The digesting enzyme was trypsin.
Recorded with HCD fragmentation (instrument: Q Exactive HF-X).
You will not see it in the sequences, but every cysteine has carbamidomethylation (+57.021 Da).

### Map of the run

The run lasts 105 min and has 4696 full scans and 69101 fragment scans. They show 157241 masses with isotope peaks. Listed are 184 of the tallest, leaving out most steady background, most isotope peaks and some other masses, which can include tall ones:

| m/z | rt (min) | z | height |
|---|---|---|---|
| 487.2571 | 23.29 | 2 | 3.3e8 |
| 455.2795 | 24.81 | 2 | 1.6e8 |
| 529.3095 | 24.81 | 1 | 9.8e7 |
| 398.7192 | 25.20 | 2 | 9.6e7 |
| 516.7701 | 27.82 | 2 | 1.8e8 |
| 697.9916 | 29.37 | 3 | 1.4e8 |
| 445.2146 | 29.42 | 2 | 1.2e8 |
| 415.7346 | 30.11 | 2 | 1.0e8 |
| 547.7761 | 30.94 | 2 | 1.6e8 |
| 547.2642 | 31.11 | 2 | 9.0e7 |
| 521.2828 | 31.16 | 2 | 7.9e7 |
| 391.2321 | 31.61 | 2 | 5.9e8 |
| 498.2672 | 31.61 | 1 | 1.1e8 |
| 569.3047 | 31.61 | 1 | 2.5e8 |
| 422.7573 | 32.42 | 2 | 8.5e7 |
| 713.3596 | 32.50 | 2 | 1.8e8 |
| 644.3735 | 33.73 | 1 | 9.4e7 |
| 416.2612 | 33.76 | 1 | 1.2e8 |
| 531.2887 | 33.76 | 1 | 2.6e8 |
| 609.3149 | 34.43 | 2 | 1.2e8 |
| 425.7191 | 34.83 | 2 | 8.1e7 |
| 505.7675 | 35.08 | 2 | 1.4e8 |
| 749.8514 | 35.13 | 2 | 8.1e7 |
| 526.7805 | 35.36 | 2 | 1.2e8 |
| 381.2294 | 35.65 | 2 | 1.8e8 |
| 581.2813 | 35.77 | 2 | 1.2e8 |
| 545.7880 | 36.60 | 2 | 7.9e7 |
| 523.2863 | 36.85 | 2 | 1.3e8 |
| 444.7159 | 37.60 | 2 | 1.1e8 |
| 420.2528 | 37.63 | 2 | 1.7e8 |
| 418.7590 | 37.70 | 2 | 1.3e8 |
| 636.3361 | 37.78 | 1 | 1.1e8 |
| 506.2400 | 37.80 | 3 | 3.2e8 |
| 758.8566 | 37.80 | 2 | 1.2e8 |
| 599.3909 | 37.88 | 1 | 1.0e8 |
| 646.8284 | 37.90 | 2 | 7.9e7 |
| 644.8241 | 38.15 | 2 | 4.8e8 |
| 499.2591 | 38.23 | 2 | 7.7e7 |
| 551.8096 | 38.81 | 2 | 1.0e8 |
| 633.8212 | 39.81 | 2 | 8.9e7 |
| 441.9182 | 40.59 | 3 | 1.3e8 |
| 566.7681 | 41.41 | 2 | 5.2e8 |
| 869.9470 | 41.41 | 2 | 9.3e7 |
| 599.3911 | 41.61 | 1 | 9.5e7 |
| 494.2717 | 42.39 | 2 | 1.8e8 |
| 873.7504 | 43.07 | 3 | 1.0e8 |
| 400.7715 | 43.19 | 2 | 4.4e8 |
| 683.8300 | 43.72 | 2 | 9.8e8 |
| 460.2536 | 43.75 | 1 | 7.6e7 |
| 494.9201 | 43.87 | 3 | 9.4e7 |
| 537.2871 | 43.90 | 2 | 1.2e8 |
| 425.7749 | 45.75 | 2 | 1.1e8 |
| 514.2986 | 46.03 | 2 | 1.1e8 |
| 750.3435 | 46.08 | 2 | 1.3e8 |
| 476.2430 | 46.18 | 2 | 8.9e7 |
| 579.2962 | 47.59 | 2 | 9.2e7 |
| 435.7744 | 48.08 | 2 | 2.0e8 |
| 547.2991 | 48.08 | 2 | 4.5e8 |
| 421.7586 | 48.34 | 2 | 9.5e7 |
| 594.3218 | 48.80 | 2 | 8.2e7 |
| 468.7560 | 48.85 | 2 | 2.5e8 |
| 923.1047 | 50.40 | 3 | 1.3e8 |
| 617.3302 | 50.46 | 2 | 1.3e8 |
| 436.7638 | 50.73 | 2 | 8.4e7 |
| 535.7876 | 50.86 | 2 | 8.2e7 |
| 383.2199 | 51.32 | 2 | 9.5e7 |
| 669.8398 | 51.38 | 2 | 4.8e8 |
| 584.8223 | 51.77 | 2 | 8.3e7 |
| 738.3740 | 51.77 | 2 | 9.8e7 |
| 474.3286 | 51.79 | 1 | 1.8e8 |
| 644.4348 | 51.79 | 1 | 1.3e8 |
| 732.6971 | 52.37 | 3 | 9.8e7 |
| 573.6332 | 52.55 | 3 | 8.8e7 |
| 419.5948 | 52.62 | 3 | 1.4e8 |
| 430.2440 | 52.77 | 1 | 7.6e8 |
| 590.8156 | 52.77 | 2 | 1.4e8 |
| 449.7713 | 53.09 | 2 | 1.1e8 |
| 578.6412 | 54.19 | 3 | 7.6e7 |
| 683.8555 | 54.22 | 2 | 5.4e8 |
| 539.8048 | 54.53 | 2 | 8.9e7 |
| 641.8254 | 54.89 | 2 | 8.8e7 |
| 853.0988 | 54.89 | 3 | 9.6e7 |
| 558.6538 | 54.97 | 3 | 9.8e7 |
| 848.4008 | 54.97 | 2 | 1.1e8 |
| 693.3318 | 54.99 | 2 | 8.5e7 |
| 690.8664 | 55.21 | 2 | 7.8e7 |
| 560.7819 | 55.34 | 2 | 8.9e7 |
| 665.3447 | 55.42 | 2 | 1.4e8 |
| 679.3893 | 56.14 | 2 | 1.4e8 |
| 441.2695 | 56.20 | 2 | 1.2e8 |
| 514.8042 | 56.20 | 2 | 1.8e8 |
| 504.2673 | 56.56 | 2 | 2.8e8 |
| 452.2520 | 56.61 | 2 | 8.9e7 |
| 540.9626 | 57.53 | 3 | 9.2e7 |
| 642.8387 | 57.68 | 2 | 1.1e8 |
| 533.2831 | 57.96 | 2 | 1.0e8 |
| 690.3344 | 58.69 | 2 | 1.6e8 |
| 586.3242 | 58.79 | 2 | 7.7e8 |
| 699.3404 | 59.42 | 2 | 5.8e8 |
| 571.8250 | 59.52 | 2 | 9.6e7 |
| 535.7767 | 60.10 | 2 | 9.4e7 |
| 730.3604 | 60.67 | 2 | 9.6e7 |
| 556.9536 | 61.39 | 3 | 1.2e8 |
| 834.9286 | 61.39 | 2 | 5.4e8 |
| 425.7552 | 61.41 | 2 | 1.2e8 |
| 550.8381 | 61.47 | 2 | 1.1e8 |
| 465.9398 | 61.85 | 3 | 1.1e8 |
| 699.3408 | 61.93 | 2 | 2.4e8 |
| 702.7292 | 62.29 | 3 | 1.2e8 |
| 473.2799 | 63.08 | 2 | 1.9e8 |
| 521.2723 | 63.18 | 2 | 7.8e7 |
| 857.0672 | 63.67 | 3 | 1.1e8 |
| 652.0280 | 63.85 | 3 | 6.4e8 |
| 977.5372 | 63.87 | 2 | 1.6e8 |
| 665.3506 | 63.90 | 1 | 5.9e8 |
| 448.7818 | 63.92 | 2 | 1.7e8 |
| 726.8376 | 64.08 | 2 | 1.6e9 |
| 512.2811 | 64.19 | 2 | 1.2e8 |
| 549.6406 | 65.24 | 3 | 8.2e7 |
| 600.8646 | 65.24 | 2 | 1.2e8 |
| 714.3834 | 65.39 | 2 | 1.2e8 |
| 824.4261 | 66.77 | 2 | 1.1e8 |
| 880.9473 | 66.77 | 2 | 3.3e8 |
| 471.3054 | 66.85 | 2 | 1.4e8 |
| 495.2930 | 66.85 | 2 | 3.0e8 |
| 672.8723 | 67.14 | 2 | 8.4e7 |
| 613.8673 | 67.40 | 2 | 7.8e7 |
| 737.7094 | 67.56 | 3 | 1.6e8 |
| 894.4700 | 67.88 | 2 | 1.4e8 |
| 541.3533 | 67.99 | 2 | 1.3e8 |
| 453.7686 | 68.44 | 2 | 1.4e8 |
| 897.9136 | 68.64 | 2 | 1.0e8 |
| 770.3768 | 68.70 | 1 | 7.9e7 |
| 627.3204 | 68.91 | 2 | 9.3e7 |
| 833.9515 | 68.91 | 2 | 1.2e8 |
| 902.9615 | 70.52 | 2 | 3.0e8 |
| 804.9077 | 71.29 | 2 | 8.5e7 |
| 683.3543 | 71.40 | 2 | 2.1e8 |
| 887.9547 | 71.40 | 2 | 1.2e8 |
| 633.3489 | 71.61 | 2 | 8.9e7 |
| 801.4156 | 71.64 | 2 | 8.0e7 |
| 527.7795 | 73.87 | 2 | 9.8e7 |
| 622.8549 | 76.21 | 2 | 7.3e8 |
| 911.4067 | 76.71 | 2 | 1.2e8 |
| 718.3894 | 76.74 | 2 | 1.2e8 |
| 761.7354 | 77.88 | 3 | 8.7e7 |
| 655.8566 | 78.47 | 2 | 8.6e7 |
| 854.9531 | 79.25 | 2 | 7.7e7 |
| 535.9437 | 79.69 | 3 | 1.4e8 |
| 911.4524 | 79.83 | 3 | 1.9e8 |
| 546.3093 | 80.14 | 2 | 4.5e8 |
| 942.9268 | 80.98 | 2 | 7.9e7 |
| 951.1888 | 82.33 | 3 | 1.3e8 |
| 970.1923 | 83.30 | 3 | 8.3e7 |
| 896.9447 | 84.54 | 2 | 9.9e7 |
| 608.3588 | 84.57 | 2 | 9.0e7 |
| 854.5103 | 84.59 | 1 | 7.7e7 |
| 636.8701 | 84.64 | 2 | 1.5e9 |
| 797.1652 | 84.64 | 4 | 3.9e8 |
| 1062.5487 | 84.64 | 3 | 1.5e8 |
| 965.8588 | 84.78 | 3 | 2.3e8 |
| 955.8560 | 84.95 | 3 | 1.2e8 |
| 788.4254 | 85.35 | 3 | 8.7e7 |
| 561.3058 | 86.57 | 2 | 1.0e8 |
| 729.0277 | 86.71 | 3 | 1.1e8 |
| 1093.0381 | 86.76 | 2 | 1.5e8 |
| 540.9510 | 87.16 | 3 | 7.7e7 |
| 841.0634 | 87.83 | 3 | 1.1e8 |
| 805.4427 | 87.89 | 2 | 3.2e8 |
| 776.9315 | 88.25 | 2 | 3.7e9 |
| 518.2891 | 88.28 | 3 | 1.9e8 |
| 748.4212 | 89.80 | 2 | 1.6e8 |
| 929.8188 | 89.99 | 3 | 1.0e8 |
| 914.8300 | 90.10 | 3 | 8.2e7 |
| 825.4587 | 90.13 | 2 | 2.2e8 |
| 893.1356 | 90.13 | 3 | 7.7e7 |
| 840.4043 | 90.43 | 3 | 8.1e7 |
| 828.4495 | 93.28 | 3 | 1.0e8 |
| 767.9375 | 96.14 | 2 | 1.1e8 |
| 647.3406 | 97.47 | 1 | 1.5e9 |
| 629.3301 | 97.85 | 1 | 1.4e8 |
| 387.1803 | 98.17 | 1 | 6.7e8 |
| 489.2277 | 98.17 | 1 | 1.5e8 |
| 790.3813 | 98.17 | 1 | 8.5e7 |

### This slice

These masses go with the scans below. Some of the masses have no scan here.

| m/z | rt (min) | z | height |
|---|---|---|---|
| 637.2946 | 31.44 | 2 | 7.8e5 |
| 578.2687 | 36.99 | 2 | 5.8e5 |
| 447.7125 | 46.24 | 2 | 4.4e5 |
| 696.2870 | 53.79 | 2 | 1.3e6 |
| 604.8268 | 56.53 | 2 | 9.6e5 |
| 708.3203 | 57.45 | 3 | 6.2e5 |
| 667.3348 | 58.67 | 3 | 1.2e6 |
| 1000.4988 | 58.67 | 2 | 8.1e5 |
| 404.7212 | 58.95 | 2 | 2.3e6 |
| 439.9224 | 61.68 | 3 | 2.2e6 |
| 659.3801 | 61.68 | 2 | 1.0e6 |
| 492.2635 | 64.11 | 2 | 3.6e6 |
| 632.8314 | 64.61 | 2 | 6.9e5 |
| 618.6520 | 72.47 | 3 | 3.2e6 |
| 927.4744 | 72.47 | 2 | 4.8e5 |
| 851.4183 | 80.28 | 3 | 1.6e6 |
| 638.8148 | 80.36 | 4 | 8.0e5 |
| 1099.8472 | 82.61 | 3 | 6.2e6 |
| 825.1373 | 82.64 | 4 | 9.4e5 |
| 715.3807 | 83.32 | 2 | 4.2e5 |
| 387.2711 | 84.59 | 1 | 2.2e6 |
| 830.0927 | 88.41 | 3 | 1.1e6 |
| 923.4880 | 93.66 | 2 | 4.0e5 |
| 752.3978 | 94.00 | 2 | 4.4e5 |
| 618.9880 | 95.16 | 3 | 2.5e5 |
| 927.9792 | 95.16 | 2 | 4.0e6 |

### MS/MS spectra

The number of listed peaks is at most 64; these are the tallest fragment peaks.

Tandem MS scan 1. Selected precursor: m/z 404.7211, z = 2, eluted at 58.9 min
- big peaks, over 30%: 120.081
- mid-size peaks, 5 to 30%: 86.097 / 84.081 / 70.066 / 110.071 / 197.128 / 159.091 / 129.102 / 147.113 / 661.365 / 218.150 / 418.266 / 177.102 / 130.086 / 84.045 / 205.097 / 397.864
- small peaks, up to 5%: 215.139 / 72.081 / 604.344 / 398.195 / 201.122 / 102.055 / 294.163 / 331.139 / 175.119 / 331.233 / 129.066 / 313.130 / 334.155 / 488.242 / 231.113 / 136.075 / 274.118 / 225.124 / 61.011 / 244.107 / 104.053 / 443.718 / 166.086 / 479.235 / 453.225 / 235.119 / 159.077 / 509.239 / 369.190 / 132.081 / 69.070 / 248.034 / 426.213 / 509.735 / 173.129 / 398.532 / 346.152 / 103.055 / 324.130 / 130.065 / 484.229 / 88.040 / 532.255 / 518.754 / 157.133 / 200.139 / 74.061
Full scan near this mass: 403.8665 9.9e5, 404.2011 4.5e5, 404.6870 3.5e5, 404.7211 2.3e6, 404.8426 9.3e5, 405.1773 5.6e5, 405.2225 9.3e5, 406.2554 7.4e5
Interpreted peaks: y1 +K (147.11), y2 +A (218.15), y3 +L (331.23), y4 +S (418.27), y5 +W (604.34), y6 +G (661.37), b2 +FG (205.10), y1-H2O (129.10), y1-NH3 (130.09), y2-H2O (200.14), y2-NH3 (201.12), y5-NH3²⁺ (294.16), a2 (177.10), int. GW (244.11), int. WS (274.12), int. GWS-H2O (313.13), int. GWS (331.14), immonium K-NH3 (84.08), immonium L/I (86.10), immonium F (120.08), immonium W (159.09)
Peptide: FGWSLAK, 98%

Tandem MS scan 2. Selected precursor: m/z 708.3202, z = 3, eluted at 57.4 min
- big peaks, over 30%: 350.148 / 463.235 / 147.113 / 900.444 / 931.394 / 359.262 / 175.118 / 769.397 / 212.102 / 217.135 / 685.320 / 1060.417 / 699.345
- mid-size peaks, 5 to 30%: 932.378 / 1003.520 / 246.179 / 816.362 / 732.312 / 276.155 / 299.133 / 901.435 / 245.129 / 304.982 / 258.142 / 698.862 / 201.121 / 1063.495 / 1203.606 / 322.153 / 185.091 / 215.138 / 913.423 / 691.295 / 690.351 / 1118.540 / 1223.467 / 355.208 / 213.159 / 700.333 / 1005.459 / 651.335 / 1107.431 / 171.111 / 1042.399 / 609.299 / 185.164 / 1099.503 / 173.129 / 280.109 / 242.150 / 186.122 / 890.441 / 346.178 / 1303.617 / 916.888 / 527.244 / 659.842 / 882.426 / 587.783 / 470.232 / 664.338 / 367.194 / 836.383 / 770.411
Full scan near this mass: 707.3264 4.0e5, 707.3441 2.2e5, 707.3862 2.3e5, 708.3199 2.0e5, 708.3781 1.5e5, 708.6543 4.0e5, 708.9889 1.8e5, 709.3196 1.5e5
Interpreted peaks: y1 +K (147.11), y3 +HA (355.21), y4 +D (470.23), y6 +SQ (685.32), y7 +M (816.36), y8 +D (931.39), y9 +E (1060.42), b7 (769.40), b8 +M (900.44), b9 +Y (1063.50), y2-NH3 (201.12), y9-H2O (1042.40), b8-H2O (882.43), b10-H2O²⁺ (587.78)
Peptide: KPLSVDEMYEDMSQDHAK, 99%

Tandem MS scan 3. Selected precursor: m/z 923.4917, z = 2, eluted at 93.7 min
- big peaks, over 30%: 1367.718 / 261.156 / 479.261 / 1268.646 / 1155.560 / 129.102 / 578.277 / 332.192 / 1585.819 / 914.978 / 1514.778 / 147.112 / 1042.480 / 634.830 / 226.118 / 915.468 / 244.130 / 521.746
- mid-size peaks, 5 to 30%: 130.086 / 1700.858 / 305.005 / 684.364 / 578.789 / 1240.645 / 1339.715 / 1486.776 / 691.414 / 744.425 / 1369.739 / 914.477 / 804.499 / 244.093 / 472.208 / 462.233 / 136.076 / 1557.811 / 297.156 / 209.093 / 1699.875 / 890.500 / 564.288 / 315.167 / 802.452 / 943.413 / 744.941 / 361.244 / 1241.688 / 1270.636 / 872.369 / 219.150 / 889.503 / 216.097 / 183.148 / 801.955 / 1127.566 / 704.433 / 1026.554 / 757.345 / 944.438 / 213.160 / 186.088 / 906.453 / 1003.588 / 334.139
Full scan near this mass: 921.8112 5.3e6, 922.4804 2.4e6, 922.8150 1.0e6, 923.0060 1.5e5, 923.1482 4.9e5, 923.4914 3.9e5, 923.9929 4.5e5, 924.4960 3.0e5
Interpreted peaks: y1 +K (147.11), y2 +N (261.16), y3 +A (332.19), y4 +F (479.26), y6 +LV (691.41), y7 +L (804.50), y13²⁺ (744.43), y14²⁺ +D (801.96), b2 +NE (244.09), b6 (757.35), b7 +D (872.37), b8 +A (943.41), b8²⁺ (472.21), b9 +V (1042.48), b9²⁺ (521.75), b10 +L (1155.56), b10²⁺ (578.28), b11 +L (1268.65), b11²⁺ (634.83), b12 +V (1367.72), b12²⁺ (684.36), b13 +F (1514.78), b14 +A (1585.82), b15 +N (1699.88), y1-H2O (129.10), y1-NH3 (130.09), y2-NH3 (244.13), y3-NH3 (315.17), y4-NH3 (462.23), a2 (216.10), a10 (1127.57), a11 (1240.65), a12 (1339.72), prec-H2O²⁺ (914.48), prec-NH3²⁺ (914.98), int. AN (186.09), int. VL (213.16), y14²⁺ iso1 (802.45)
Peptide: NEDELRDAVLLVFANK, 99%

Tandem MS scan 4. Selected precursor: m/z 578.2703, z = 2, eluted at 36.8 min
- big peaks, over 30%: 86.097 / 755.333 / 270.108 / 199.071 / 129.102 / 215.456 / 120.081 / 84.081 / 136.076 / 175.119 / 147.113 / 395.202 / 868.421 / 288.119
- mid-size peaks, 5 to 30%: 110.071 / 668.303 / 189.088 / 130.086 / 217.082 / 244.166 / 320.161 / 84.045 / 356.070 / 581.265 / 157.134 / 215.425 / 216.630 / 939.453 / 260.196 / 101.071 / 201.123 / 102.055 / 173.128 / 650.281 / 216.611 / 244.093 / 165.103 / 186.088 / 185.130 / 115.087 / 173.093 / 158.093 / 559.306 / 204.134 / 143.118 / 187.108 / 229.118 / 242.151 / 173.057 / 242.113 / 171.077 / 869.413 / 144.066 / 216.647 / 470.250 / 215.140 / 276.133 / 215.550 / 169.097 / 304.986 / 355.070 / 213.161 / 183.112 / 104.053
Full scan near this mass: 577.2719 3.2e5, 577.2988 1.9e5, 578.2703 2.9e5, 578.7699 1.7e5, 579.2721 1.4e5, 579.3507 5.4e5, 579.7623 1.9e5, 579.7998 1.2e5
Interpreted peaks: y1 +R (175.12), y3 +YG (395.20), y5 +AD (581.27), y6 +S (668.30), y7 +S (755.33), y8 +L (868.42), y9 +A (939.45), b2 +DT (217.08), b3 +A (288.12), y1-NH3 (158.09), b2-H2O (199.07), b3-H2O (270.11), a2 (189.09), int. AL-CO (157.13), int. TA (173.09), int. LS-CO (173.13), int. LS-H2O (183.11), int. AL (185.13), int. LS (201.12), immonium L/I (86.10), immonium Y (136.08)
Peptide: DTALSSADYGR, 95%

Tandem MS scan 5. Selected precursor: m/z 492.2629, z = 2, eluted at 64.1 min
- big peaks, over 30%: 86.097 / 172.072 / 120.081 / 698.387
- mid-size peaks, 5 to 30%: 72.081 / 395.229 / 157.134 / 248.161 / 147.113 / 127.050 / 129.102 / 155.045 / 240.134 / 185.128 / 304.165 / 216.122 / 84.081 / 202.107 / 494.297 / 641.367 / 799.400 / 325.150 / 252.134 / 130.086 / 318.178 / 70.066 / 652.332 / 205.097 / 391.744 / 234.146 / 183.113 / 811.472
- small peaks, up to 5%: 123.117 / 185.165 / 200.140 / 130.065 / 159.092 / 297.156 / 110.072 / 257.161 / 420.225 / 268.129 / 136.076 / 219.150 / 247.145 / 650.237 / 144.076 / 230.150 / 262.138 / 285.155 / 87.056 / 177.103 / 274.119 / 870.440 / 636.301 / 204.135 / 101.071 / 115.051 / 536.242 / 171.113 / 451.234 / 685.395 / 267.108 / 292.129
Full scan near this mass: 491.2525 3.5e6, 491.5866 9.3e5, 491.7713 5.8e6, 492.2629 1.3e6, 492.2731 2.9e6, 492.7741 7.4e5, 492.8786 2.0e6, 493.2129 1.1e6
Interpreted peaks: y1 +K (147.11), y2 +D (262.14), y6 (652.33), y7 +F (799.40), y8 +A (870.44), b2 +LA (185.13), y1-H2O (129.10), y1-NH3 (130.09), a2 (157.13), int. FGS-H2O (274.12), int. FGS (292.13), immonium V (72.08), immonium K-NH3 (84.08), immonium L/I (86.10), immonium F (120.08)
Peptide: LAFGSFVDK, 98%

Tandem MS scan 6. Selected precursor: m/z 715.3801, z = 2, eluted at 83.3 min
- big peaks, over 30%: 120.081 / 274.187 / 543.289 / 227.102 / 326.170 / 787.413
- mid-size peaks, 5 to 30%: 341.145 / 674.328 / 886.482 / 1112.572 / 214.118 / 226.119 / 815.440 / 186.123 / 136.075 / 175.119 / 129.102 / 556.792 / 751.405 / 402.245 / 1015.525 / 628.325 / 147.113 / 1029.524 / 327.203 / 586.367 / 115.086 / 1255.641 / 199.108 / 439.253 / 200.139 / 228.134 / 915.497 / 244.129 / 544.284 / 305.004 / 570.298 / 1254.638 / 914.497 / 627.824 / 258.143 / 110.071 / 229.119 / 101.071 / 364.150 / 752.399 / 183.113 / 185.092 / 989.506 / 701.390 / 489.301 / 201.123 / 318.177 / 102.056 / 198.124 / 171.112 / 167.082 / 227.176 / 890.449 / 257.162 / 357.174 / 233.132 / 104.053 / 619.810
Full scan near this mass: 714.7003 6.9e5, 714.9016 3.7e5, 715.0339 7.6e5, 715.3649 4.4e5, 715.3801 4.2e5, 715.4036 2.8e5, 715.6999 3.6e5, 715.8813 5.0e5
Interpreted peaks: y1 +R (175.12), y2 +V (274.19), y5 +PGD (543.29), y6 +M (674.33), y7 +I (787.41), y8 +V (886.48), y9 +E (1015.53), y10 +P (1112.57), y10²⁺ (556.79), b2 +LG (171.11), b3 +F (318.18), b12 (1255.64), y2-NH3 (257.16), int. PEV (326.17), int. PEVI (439.25), int. PEVIM (570.30), immonium E (102.06), immonium M (104.05), immonium F (120.08)
Peptide: LGFPEVIMPGDVR, 99%

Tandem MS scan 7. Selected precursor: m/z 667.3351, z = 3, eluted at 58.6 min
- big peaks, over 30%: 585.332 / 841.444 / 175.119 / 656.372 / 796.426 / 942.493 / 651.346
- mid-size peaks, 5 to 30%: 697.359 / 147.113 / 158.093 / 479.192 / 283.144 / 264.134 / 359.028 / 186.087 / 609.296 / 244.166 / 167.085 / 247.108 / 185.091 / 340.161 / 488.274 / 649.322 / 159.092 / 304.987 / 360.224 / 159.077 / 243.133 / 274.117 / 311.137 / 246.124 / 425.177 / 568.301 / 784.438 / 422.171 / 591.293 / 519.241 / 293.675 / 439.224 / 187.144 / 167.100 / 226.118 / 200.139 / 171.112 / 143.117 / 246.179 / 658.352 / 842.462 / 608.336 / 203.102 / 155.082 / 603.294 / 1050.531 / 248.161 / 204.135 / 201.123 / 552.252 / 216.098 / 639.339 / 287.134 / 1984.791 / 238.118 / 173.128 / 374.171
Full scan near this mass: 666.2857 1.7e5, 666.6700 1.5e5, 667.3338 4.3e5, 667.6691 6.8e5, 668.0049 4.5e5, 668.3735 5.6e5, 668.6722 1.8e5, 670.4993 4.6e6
Interpreted peaks: y1 +K (147.11), y2 +V (246.18), y3 +N (360.22), y4 +Q (488.27), y5 +P (585.33), y6 +A (656.37), y7 +Q (784.44), y8 +G (841.44), y9 +T (942.49), b5 (609.30), y5-NH3 (568.30), y6-NH3 (639.34), b2-H2O (274.12), b3-NH3 (422.17), b4-NH3 (479.19), b5-H2O (591.29), a2 (264.13), int. GQT (287.13), int. PQN (340.16), int. PQNV (439.22)
Peptide: QYFGLYGQTTGQAPQNVK, 99%

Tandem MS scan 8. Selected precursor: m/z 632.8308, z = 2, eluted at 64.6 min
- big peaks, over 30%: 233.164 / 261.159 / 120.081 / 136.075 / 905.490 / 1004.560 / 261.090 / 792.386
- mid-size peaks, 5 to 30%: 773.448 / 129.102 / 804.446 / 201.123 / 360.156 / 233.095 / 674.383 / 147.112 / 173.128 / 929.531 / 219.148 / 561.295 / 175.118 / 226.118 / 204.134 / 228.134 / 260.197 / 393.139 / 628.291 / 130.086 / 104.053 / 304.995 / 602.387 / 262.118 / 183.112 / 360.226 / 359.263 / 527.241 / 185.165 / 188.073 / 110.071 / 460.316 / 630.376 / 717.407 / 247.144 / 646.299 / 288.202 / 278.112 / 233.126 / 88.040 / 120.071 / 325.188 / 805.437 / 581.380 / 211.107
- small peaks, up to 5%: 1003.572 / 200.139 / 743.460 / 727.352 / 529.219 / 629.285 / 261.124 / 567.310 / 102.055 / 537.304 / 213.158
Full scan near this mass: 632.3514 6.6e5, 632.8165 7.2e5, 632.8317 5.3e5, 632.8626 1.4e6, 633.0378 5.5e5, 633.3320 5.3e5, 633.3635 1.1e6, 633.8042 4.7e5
Interpreted peaks: y1 +R (175.12), y2 +L (288.20), y5 +SGE (561.30), y6 +L (674.38), y7 +V (773.45), y9 +GV (929.53), b4 (393.14), a1 (88.04), immonium E (102.06), immonium Y (136.08)
Peptide: DGYGVVLSGELR, 90%

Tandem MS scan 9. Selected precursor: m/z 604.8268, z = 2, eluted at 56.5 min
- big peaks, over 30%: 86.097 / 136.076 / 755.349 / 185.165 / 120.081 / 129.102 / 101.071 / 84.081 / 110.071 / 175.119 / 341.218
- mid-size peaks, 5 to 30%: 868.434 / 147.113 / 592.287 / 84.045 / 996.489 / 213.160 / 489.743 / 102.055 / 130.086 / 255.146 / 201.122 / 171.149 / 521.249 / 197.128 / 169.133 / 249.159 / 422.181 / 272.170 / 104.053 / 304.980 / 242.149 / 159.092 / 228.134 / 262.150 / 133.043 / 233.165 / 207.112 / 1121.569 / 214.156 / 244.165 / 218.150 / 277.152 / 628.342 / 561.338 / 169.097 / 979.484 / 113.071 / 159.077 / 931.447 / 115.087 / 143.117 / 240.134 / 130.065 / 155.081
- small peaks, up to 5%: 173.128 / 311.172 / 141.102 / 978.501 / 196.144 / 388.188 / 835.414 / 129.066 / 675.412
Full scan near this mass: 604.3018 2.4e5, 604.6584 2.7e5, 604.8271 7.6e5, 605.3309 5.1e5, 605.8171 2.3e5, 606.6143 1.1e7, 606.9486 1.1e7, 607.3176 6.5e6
Interpreted peaks: y1 +R (175.12), y2 +S (262.15), y3 +C (422.18), y4 +V (521.25), y5 +A (592.29), y6 +Y (755.35), y7 +L (868.43), y8 +Q (996.49), b2 +LV (213.16), b3 +Q (341.22), y8-H2O²⁺ (489.74), a2 (185.17), int. QL-CO (214.16), int. VQ (228.13), int. QL (242.15), int. LY-CO (249.16), int. LY (277.15), immonium Q-NH3 (84.05), immonium L/I (86.10), immonium Q (101.07), immonium C(cam) (133.04), immonium Y (136.08)
Peptide: LVQLYAVCSR, 99%

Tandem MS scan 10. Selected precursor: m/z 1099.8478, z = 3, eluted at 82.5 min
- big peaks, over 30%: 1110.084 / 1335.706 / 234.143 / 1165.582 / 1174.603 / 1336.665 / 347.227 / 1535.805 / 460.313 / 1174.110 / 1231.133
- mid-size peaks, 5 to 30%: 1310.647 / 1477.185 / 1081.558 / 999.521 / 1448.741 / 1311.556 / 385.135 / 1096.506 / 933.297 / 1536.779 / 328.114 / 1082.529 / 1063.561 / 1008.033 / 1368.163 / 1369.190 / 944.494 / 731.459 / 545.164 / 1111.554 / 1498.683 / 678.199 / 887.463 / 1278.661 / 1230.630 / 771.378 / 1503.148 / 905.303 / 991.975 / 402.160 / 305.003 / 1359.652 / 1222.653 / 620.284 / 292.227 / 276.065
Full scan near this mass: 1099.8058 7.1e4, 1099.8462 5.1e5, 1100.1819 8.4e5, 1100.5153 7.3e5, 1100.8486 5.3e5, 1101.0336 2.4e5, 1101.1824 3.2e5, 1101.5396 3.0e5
Interpreted peaks: y2 +SK (234.14), y3 +I (347.23), y4 +L (460.31), y7 +GTL (731.46), y11 (1063.56), y14 +GGT (1278.66), y15 +G (1335.71), y16 +L (1448.74), y17 +S (1535.81), y19²⁺ +TH (887.46), y21²⁺ +QL (1008.03), y22²⁺ +F (1081.56), y23²⁺ +G (1110.08), y24²⁺ +Q (1174.11), y25²⁺ +L (1230.63), y26²⁺ +C (1310.65), y27²⁺ +D (1368.16), b6 (678.20), y21-NH3²⁺ (999.52), y24-NH3²⁺ (1165.58), y27-NH3²⁺ (1359.65), b3-H2O (328.11), b4-H2O (385.14), b5-H2O (545.16), b8-H2O (933.30), int. CD (276.07), y24²⁺ iso1 (1174.60), y25²⁺ iso1 (1231.13)
Peptide: ESEGCDCLQGFQLTHSLGGGTGSGMGTLLISK, 99%

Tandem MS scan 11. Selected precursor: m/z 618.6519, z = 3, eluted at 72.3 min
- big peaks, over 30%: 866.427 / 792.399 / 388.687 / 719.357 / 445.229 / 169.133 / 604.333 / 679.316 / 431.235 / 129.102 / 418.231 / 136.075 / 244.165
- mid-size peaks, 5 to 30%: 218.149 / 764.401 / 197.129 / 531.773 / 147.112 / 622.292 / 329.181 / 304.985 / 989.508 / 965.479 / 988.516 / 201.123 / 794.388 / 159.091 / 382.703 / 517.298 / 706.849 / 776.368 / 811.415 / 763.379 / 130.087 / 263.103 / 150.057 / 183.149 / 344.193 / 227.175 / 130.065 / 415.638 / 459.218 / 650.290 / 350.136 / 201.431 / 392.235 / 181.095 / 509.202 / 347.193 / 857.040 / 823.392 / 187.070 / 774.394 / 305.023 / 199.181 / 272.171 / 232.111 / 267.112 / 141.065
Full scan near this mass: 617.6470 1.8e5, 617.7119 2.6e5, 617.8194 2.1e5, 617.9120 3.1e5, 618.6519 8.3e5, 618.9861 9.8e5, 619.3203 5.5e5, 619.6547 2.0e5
Interpreted peaks: y1 +K (147.11), y2 +A (218.15), y3 +E (347.19), y4 +A (418.23), y5 +V (517.30), y6 +S (604.33), y7 +D (719.36), y8 +F (866.43), y9 +V (965.48), y10²⁺ +P (531.77), b5 (509.20), b6 +L (622.29), b7 +G (679.32), b8 +L (792.40), b9²⁺ +P (445.23), b10 +V (988.52), y1-H2O (129.10), y1-NH3 (130.09), y2-NH3 (201.12), y3-H2O (329.18), b8-H2O (774.39), a8 (764.40), int. PV-CO (169.13), int. PV (197.13), int. FD (263.10), int. FDS (350.14)
Peptide: GGQEHLGLPVFDSVAEAK, 99%

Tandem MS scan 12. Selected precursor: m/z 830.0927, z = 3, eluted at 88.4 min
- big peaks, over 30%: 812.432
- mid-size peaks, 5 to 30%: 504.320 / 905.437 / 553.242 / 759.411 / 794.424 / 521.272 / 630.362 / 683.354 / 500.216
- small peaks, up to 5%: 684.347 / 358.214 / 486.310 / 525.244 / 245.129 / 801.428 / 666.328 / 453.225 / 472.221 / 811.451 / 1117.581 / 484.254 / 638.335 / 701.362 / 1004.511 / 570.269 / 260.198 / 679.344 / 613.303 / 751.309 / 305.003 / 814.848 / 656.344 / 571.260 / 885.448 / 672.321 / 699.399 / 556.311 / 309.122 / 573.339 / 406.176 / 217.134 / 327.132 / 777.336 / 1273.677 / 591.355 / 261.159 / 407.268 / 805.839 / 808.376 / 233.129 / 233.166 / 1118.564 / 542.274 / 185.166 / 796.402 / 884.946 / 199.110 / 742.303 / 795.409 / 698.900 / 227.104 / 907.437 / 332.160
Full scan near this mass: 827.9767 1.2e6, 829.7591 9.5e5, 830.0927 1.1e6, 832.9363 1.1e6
Interpreted peaks: y2 +NK (261.16), y4 +PY (521.27), y6 +SA (679.34), y7 +E (808.38), y8 +P (905.44), y8²⁺ (453.23), y9 +V (1004.51), y10 +I (1117.58), y14²⁺ (801.43), y21³⁺ (796.40), b8 (885.45)
Peptide: VDESNILNWQGLIVPESAPYNK picked at isotope +2, 85%

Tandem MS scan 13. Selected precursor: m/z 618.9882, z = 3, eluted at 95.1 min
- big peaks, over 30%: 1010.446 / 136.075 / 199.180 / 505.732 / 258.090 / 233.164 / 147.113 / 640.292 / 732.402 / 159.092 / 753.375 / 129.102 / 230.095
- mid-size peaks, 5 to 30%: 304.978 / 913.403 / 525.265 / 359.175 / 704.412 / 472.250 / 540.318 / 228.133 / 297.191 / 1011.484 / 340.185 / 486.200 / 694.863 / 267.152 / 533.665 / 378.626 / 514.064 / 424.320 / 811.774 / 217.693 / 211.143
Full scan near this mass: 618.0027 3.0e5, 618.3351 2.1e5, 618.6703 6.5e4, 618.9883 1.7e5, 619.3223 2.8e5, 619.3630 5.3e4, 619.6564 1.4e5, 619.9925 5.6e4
Interpreted peaks: y1 +K (147.11), y4 +SYQ (525.27), y5 +D (640.29), y6 +I (753.38), y7 +C (913.40), y8 +P (1010.45), y8²⁺ (505.73), b5 (472.25), b7 +FI (732.40), y1-H2O (129.10), a7 (704.41), int. LP (211.14), int. PC-CO (230.10), int. PC (258.09), int. PCID (486.20), immonium Y (136.08)
Peptide: GPGLFFILPCIDSYQK, 99%

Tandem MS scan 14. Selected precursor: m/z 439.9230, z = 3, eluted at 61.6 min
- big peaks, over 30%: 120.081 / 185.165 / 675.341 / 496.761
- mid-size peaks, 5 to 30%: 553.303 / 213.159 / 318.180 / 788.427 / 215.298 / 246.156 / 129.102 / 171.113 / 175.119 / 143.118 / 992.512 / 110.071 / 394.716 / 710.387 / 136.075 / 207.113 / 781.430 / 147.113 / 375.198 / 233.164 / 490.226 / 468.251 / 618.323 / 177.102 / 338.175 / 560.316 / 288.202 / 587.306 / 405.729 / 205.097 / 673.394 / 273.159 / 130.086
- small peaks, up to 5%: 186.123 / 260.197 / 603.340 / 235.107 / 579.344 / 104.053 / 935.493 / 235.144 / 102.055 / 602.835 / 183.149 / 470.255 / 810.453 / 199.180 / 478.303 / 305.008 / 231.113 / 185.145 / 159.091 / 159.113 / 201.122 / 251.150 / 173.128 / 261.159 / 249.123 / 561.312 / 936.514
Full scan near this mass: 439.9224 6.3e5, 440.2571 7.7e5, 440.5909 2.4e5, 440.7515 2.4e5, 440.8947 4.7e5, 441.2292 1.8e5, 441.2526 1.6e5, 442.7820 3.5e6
Interpreted peaks: y1 +R (175.12), y2 +A (246.16), y3 +E (375.20), y4 +D (490.23), y5 +K (618.32), y6 +G (675.34), y6²⁺ (338.18), y7 +I (788.43), y7²⁺ (394.72), y8 +F (935.49), y8²⁺ (468.25), y9 +G (992.51), y9²⁺ (496.76), y10²⁺ +L (553.30), y11²⁺ +V (602.84), b2 +LV (213.16), a2 (185.17), int. LG-CO (143.12), int. LG (171.11), int. GF-CO (177.10), int. GK (186.12), int. GF (205.10), int. FI-CO (233.16), int. FI (261.16), int. LGF (318.18), immonium E (102.06), immonium F (120.08), y11²⁺ iso1 (603.34)
Peptide: LVLGFIGKDEAR, 99%

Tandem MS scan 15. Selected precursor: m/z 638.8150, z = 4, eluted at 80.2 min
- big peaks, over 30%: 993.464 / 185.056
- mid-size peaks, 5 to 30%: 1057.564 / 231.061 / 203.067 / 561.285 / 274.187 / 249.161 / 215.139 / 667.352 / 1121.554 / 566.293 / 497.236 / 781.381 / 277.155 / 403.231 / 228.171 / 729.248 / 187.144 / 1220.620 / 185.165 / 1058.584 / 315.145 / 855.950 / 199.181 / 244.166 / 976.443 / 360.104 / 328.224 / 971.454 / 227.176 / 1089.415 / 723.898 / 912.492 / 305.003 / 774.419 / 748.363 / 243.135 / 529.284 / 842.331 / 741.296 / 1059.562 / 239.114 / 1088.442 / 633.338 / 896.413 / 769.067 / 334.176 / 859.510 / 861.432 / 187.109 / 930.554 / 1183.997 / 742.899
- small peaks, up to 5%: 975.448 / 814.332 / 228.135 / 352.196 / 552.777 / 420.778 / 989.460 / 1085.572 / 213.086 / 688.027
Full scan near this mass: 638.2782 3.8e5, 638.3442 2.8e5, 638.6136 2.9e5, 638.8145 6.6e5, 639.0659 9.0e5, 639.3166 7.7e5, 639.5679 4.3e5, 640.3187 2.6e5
Interpreted peaks: y2 +VR (274.19), y3 +E (403.23), y4 +Y (566.29), y5 +T (667.35), y5²⁺ (334.18), y6 +N (781.38), y7 +D (896.41), y8 +P (993.46), y8²⁺ (497.24), y9 +K (1121.55), y9²⁺ (561.29), y10 +V (1220.62), y12²⁺ +LI (723.90), y13²⁺ +T (774.42), y14²⁺ +Y (855.95), y15²⁺ +L (912.49), y17³⁺ +TH (688.03), b2 +DD (231.06), b3 +E (360.10), b6 +MTH (729.25), b7 +L (842.33), y8-H2O (975.45), y8-NH3 (976.44), y9-NH3²⁺ (552.78), b9-H2O (1088.44), a2 (203.07), int. TL-CO (187.14), int. LI-CO (199.18), int. PD (213.09), int. TL (215.14), int. LI (227.18), int. VK (228.17), int. TH (239.11), int. LY-CO (249.16), int. LY (277.16), int. TLI (328.22), int. THL (352.20)
Peptide: DDEMTHLYTLIVKPDNTYEVR, 99%

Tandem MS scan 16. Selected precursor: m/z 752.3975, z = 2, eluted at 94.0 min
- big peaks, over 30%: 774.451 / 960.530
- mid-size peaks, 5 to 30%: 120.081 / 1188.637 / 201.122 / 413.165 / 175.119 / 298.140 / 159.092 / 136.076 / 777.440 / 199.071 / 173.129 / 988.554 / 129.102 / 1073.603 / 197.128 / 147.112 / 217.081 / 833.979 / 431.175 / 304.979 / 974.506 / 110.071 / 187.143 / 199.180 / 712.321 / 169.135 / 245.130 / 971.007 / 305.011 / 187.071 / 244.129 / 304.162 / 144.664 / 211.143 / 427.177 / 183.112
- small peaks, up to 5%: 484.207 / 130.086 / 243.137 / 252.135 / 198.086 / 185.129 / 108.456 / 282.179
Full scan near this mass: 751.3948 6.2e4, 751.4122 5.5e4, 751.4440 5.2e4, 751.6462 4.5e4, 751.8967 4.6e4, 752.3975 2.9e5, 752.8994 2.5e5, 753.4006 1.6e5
Interpreted peaks: y1 +R (175.12), y2 +E (304.16), y6 (774.45), y7 +W (960.53), y8 +L (1073.60), y9 +D (1188.64), b2 +ES (217.08), b4 +VD (431.18), b2-H2O (199.07), b3-H2O (298.14), b4-H2O (413.17), b6-H2O (712.32), int. PF (245.13), immonium F (120.08), immonium W (159.09)
Peptide: ESVDLWPFILER, 99%

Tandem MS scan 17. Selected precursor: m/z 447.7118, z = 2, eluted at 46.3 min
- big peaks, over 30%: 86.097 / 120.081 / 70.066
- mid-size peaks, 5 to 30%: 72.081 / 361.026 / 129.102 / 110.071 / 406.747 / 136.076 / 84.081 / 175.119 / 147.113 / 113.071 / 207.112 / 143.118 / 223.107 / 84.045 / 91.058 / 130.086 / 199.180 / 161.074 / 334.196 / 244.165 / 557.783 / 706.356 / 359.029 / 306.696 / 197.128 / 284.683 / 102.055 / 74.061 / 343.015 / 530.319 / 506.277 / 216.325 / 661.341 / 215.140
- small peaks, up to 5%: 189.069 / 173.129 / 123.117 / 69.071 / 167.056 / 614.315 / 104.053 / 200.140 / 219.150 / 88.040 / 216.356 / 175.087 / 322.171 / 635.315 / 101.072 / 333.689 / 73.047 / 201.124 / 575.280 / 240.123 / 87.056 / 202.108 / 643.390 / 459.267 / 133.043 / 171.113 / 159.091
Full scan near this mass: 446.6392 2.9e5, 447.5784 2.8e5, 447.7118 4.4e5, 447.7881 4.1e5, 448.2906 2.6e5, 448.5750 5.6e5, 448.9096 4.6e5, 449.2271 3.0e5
Interpreted peaks: y1 +R (175.12), y4 +MLS (506.28), y5 +E (635.32), y6 +A (706.36), b2 +GM (189.07), a2 (161.07), immonium E-H2O (84.05), immonium L/I (86.10), immonium E (102.06), immonium M (104.05)
Peptide: GMAEMLSR, 65%

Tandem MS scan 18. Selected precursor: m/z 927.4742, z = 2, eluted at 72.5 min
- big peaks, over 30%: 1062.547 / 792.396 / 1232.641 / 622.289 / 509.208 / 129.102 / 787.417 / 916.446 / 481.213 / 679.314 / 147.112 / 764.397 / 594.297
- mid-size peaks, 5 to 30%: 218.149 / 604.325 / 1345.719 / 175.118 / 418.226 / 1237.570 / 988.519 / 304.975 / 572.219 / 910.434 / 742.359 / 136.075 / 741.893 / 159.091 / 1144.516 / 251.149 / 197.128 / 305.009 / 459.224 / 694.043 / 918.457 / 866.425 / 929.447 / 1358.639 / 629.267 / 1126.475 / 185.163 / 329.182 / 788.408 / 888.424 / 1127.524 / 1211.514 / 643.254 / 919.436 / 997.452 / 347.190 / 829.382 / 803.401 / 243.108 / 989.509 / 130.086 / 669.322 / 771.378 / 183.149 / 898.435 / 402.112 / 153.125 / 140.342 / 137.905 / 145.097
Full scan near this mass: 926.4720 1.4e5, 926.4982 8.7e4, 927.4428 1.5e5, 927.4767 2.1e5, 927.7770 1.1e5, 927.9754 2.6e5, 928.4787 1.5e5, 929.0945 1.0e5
Same neutral mass as scan 11, in a different charge state and at about the same time. The peaks in common include that scan's b8, b10, y1, y2, y3, y4, y6 and y8.
Interpreted peaks: y1 +K (147.11), y2 +A (218.15), y3 +E (347.19), y4 +A (418.23), y6 +SV (604.33), y8 +FD (866.43), y10 +PV (1062.55), y12 +GL (1232.64), y13 +L (1345.72), y14²⁺ +H (741.89), b3 +GGQ (243.11), b5 +EH (509.21), b6 +L (622.29), b7 +G (679.31), b8 +L (792.40), b10 +PV (988.52), b13²⁺ +FDS (669.32), y1-H2O (129.10), y1-NH3 (130.09), y3-H2O (329.18), a5 (481.21), a6 (594.30), a8 (764.40), prec-H2O²⁺ (918.46), int. PV (197.13), int. HL (251.15), int. PVFD (459.22)
Peptide: GGQEHLGLPVFDSVAEAK, 99%

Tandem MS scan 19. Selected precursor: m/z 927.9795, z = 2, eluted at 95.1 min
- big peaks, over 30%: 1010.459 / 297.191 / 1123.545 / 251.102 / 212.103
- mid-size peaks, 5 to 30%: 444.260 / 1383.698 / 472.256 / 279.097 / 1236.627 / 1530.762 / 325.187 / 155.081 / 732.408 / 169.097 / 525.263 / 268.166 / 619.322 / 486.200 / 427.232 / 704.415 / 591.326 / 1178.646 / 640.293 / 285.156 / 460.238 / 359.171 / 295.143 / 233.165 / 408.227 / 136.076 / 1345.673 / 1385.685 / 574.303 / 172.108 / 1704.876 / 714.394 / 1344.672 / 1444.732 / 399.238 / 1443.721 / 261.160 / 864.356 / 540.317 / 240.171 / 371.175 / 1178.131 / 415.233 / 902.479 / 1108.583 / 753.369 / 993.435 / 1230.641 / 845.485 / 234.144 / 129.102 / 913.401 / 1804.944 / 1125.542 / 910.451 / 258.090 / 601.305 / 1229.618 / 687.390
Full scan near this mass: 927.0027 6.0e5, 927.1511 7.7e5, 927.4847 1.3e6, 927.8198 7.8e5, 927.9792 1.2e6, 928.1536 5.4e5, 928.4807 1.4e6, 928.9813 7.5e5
Same neutral mass as scan 13, in a different charge state and at about the same time. Recurring here: scan 13's b5, b7, y4, y5, y6, y7 and y8.
Interpreted peaks: y4 (525.26), y5 +D (640.29), y6 +I (753.37), y7 +C (913.40), y8 +P (1010.46), y9 +L (1123.55), y10 +I (1236.63), y11 +F (1383.70), y12 +F (1530.76), b2 +GP (155.08), b3 +G (212.10), b4 +L (325.19), b5 +F (472.26), b6 +F (619.32), b7 +I (732.41), b8 +L (845.49), y1-H2O (129.10), y8-NH3 (993.44), b6-H2O (601.31), b7-H2O (714.39), a4 (297.19), a5 (444.26), a6 (591.33), a7 (704.42), int. LF-CO (233.17), int. SY (251.10), int. PC (258.09), int. LF (261.16), int. PGL (268.17), int. FF (295.14), int. LPC (371.18), int. LFF (408.23), int. PGLF (415.23), int. PCID (486.20), immonium Y (136.08)
Peptide: GPGLFFILPCIDSYQK, 99%

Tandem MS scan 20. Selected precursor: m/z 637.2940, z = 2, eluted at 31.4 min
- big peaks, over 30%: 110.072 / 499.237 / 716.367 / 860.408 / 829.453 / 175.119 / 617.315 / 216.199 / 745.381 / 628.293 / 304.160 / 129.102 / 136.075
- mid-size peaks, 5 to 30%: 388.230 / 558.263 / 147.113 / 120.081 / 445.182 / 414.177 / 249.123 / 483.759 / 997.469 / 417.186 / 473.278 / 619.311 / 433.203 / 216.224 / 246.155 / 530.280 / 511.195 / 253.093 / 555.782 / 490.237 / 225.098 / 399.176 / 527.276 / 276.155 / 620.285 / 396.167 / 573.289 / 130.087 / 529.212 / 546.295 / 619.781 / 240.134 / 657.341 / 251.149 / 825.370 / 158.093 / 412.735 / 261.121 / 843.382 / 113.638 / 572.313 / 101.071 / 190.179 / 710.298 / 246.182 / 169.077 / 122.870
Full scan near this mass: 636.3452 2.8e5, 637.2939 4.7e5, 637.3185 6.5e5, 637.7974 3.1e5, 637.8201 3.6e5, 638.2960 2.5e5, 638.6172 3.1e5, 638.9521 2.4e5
Interpreted peaks: y1 +R (175.12), y2 +E (304.16), y3 +E (433.20), y4 +I (546.30), y5 +A (617.32), y6 +Q (745.38), y7 +D (860.41), y8 +H (997.47), y8²⁺ (499.24), b3 +EFH (414.18), y1-NH3 (158.09), y7-NH3 (843.38), y8-H2O²⁺ (490.24), b3-H2O (396.17), b4-H2O (511.20), b6-H2O (710.30), a2 (249.12), prec-H2O²⁺ (628.29), int. HD-CO (225.10), int. HD (253.09), immonium Q (101.07), immonium H (110.07), immonium F (120.08)
Peptide: EFHDQAIEER, 99%

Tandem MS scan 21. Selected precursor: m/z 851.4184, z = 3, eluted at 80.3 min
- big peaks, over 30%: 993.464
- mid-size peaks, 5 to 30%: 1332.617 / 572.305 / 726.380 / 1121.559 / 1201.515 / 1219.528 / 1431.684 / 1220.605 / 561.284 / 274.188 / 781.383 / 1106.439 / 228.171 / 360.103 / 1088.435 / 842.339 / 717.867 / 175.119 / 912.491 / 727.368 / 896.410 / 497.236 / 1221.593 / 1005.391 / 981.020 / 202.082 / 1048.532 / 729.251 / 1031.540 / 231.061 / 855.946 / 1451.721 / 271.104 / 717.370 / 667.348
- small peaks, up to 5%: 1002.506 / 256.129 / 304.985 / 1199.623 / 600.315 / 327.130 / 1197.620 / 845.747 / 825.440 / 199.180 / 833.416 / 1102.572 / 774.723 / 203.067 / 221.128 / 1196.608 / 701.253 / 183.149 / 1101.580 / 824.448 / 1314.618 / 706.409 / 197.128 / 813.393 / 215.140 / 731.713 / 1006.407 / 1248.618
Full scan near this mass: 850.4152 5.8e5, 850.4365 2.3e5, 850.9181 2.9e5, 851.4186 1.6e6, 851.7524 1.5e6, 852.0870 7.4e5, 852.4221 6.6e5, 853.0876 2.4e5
Same neutral mass as scan 15, in a different charge state and at about the same time. The peaks in common include that scan's y7, y8, y8²⁺, y9, y9²⁺, y10, y14²⁺ and y15²⁺.
Interpreted peaks: y1 +R (175.12), y2 +V (274.19), y5 +TYE (667.35), y6 +N (781.38), y7 +D (896.41), y8 +P (993.46), y8²⁺ (497.24), y9 +K (1121.56), y9²⁺ (561.28), y10 +V (1220.61), y14²⁺ (855.95), y15²⁺ +L (912.49), y16²⁺ +H (981.02), y17²⁺ +T (1031.54), y18³⁺ +M (731.71), b2 +DD (231.06), b3 +E (360.10), b6 +MTH (729.25), b7 +L (842.34), b8 +Y (1005.39), b9 +T (1106.44), b10 +L (1219.53), b11 +I (1332.62), b12 +V (1431.68), b9-H2O (1088.44), b10-H2O (1201.52), b11-H2O (1314.62), a2 (203.07), a6 (701.25), prec-NH3³⁺ (845.75), int. TL-H2O (197.13), int. TL (215.14), int. VK (228.17), int. PDN (327.13)
Peptide: DDEMTHLYTLIVKPDNTYEVR, 99%

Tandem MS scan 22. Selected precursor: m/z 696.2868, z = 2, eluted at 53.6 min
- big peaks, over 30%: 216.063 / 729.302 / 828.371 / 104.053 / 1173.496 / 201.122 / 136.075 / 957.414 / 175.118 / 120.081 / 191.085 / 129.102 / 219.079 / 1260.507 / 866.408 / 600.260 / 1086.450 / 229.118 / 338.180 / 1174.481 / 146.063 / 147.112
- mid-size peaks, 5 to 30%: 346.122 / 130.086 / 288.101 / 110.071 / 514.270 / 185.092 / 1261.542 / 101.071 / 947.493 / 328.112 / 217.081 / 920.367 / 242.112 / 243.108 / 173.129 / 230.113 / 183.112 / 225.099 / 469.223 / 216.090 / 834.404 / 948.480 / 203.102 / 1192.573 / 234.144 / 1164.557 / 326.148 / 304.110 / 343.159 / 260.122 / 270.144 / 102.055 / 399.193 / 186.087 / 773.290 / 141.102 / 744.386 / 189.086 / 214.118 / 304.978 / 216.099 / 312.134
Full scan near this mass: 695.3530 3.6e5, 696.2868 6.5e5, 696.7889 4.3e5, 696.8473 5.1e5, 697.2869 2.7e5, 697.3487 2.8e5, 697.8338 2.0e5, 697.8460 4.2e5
Interpreted peaks: y1 +R (175.12), y2 +Y (338.18), y3 +M (469.22), y4 +M (600.26), y5 +E (729.30), y6 +V (828.37), y7 +E (957.41), y8 +E (1086.45), y9 +S (1173.50), y10 +S (1260.51), b2 +MS (219.08), b3-H2O (288.10), a2 (191.09), int. SE-CO (189.09), int. EV-CO (201.12), int. SE (217.08), int. EV (229.12), int. SSE (304.11), int. SEE-H2O (328.11), int. SEE (346.12), immonium E (102.06), immonium M (104.05), immonium Y (136.08)
Peptide: MSSEEVEMMYR, 99%

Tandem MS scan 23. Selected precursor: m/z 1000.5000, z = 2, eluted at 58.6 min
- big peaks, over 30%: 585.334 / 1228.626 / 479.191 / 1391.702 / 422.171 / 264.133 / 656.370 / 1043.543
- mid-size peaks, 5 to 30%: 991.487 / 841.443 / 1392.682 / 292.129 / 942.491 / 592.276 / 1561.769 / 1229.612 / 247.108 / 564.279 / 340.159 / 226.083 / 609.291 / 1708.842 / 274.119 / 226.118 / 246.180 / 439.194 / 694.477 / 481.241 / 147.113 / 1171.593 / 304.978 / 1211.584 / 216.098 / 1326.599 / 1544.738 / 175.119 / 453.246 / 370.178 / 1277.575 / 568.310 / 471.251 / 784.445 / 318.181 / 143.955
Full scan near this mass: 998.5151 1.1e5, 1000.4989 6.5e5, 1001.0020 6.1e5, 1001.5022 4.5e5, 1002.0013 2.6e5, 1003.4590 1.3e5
The same neutral mass as scan 7, at another charge and at about the same time. Recurring here: that scan's b5, y1, y2, y5, y6, y7, y8 and y9.
Interpreted peaks: y1 +K (147.11), y2 +V (246.18), y5 +PQN (585.33), y6 +A (656.37), y7 +Q (784.45), y8 +G (841.44), y9 +T (942.49), y10 +T (1043.54), y11 +Q (1171.59), y12 +G (1228.63), y13 +Y (1391.70), y15 +GL (1561.77), y16 +F (1708.84), b2 +QY (292.13), b3 +F (439.19), b5 +GL (609.29), y4-NH3 (471.25), y5-NH3 (568.31), y12-NH3 (1211.58), b2-H2O (274.12), b3-NH3 (422.17), b4-NH3 (479.19), b5-NH3 (592.28), b12-H2O (1326.60), a2 (264.13), prec-H2O²⁺ (991.49), int. PQ (226.12), int. FGL (318.18), int. PQN (340.16), int. YFGL (481.24)
Peptide: QYFGLYGQTTGQAPQNVK, 99%

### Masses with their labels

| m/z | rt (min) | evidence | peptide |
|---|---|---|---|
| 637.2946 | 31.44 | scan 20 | EFHDQAIEER |
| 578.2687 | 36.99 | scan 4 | DTALSSADYGR |
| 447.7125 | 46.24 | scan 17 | GMAEMLSR (uncertain) |
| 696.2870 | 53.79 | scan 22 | MSSEEVEMMYR |
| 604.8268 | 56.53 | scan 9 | LVQLYAVCSR |
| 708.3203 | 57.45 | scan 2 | KPLSVDEMYEDMSQDHAK |
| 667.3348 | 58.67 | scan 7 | QYFGLYGQTTGQAPQNVK |
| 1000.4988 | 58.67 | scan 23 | QYFGLYGQTTGQAPQNVK |
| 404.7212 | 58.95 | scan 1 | FGWSLAK |
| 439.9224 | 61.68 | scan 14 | LVLGFIGKDEAR |
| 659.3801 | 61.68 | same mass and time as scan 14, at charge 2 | LVLGFIGKDEAR |
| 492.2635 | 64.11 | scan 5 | LAFGSFVDK |
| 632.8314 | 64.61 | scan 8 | DGYGVVLSGELR |
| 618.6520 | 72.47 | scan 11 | GGQEHLGLPVFDSVAEAK |
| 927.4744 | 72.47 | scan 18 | GGQEHLGLPVFDSVAEAK |
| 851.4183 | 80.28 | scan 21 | DDEMTHLYTLIVKPDNTYEVR |
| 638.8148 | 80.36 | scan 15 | DDEMTHLYTLIVKPDNTYEVR |
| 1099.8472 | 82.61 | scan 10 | ESEGCDCLQGFQLTHSLGGGTGSGMGTLLISK |
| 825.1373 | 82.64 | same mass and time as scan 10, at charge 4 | ESEGCDCLQGFQLTHSLGGGTGSGMGTLLISK |
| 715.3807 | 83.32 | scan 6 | LGFPEVIMPGDVR |
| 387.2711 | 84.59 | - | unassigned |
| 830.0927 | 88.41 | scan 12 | VDESNILNWQGLIVPESAPYNK picked at isotope +2 |
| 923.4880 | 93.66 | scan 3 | NEDELRDAVLLVFANK |
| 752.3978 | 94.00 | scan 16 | ESVDLWPFILER |
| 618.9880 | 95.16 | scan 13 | GPGLFFILPCIDSYQK |
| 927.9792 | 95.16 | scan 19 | GPGLFFILPCIDSYQK |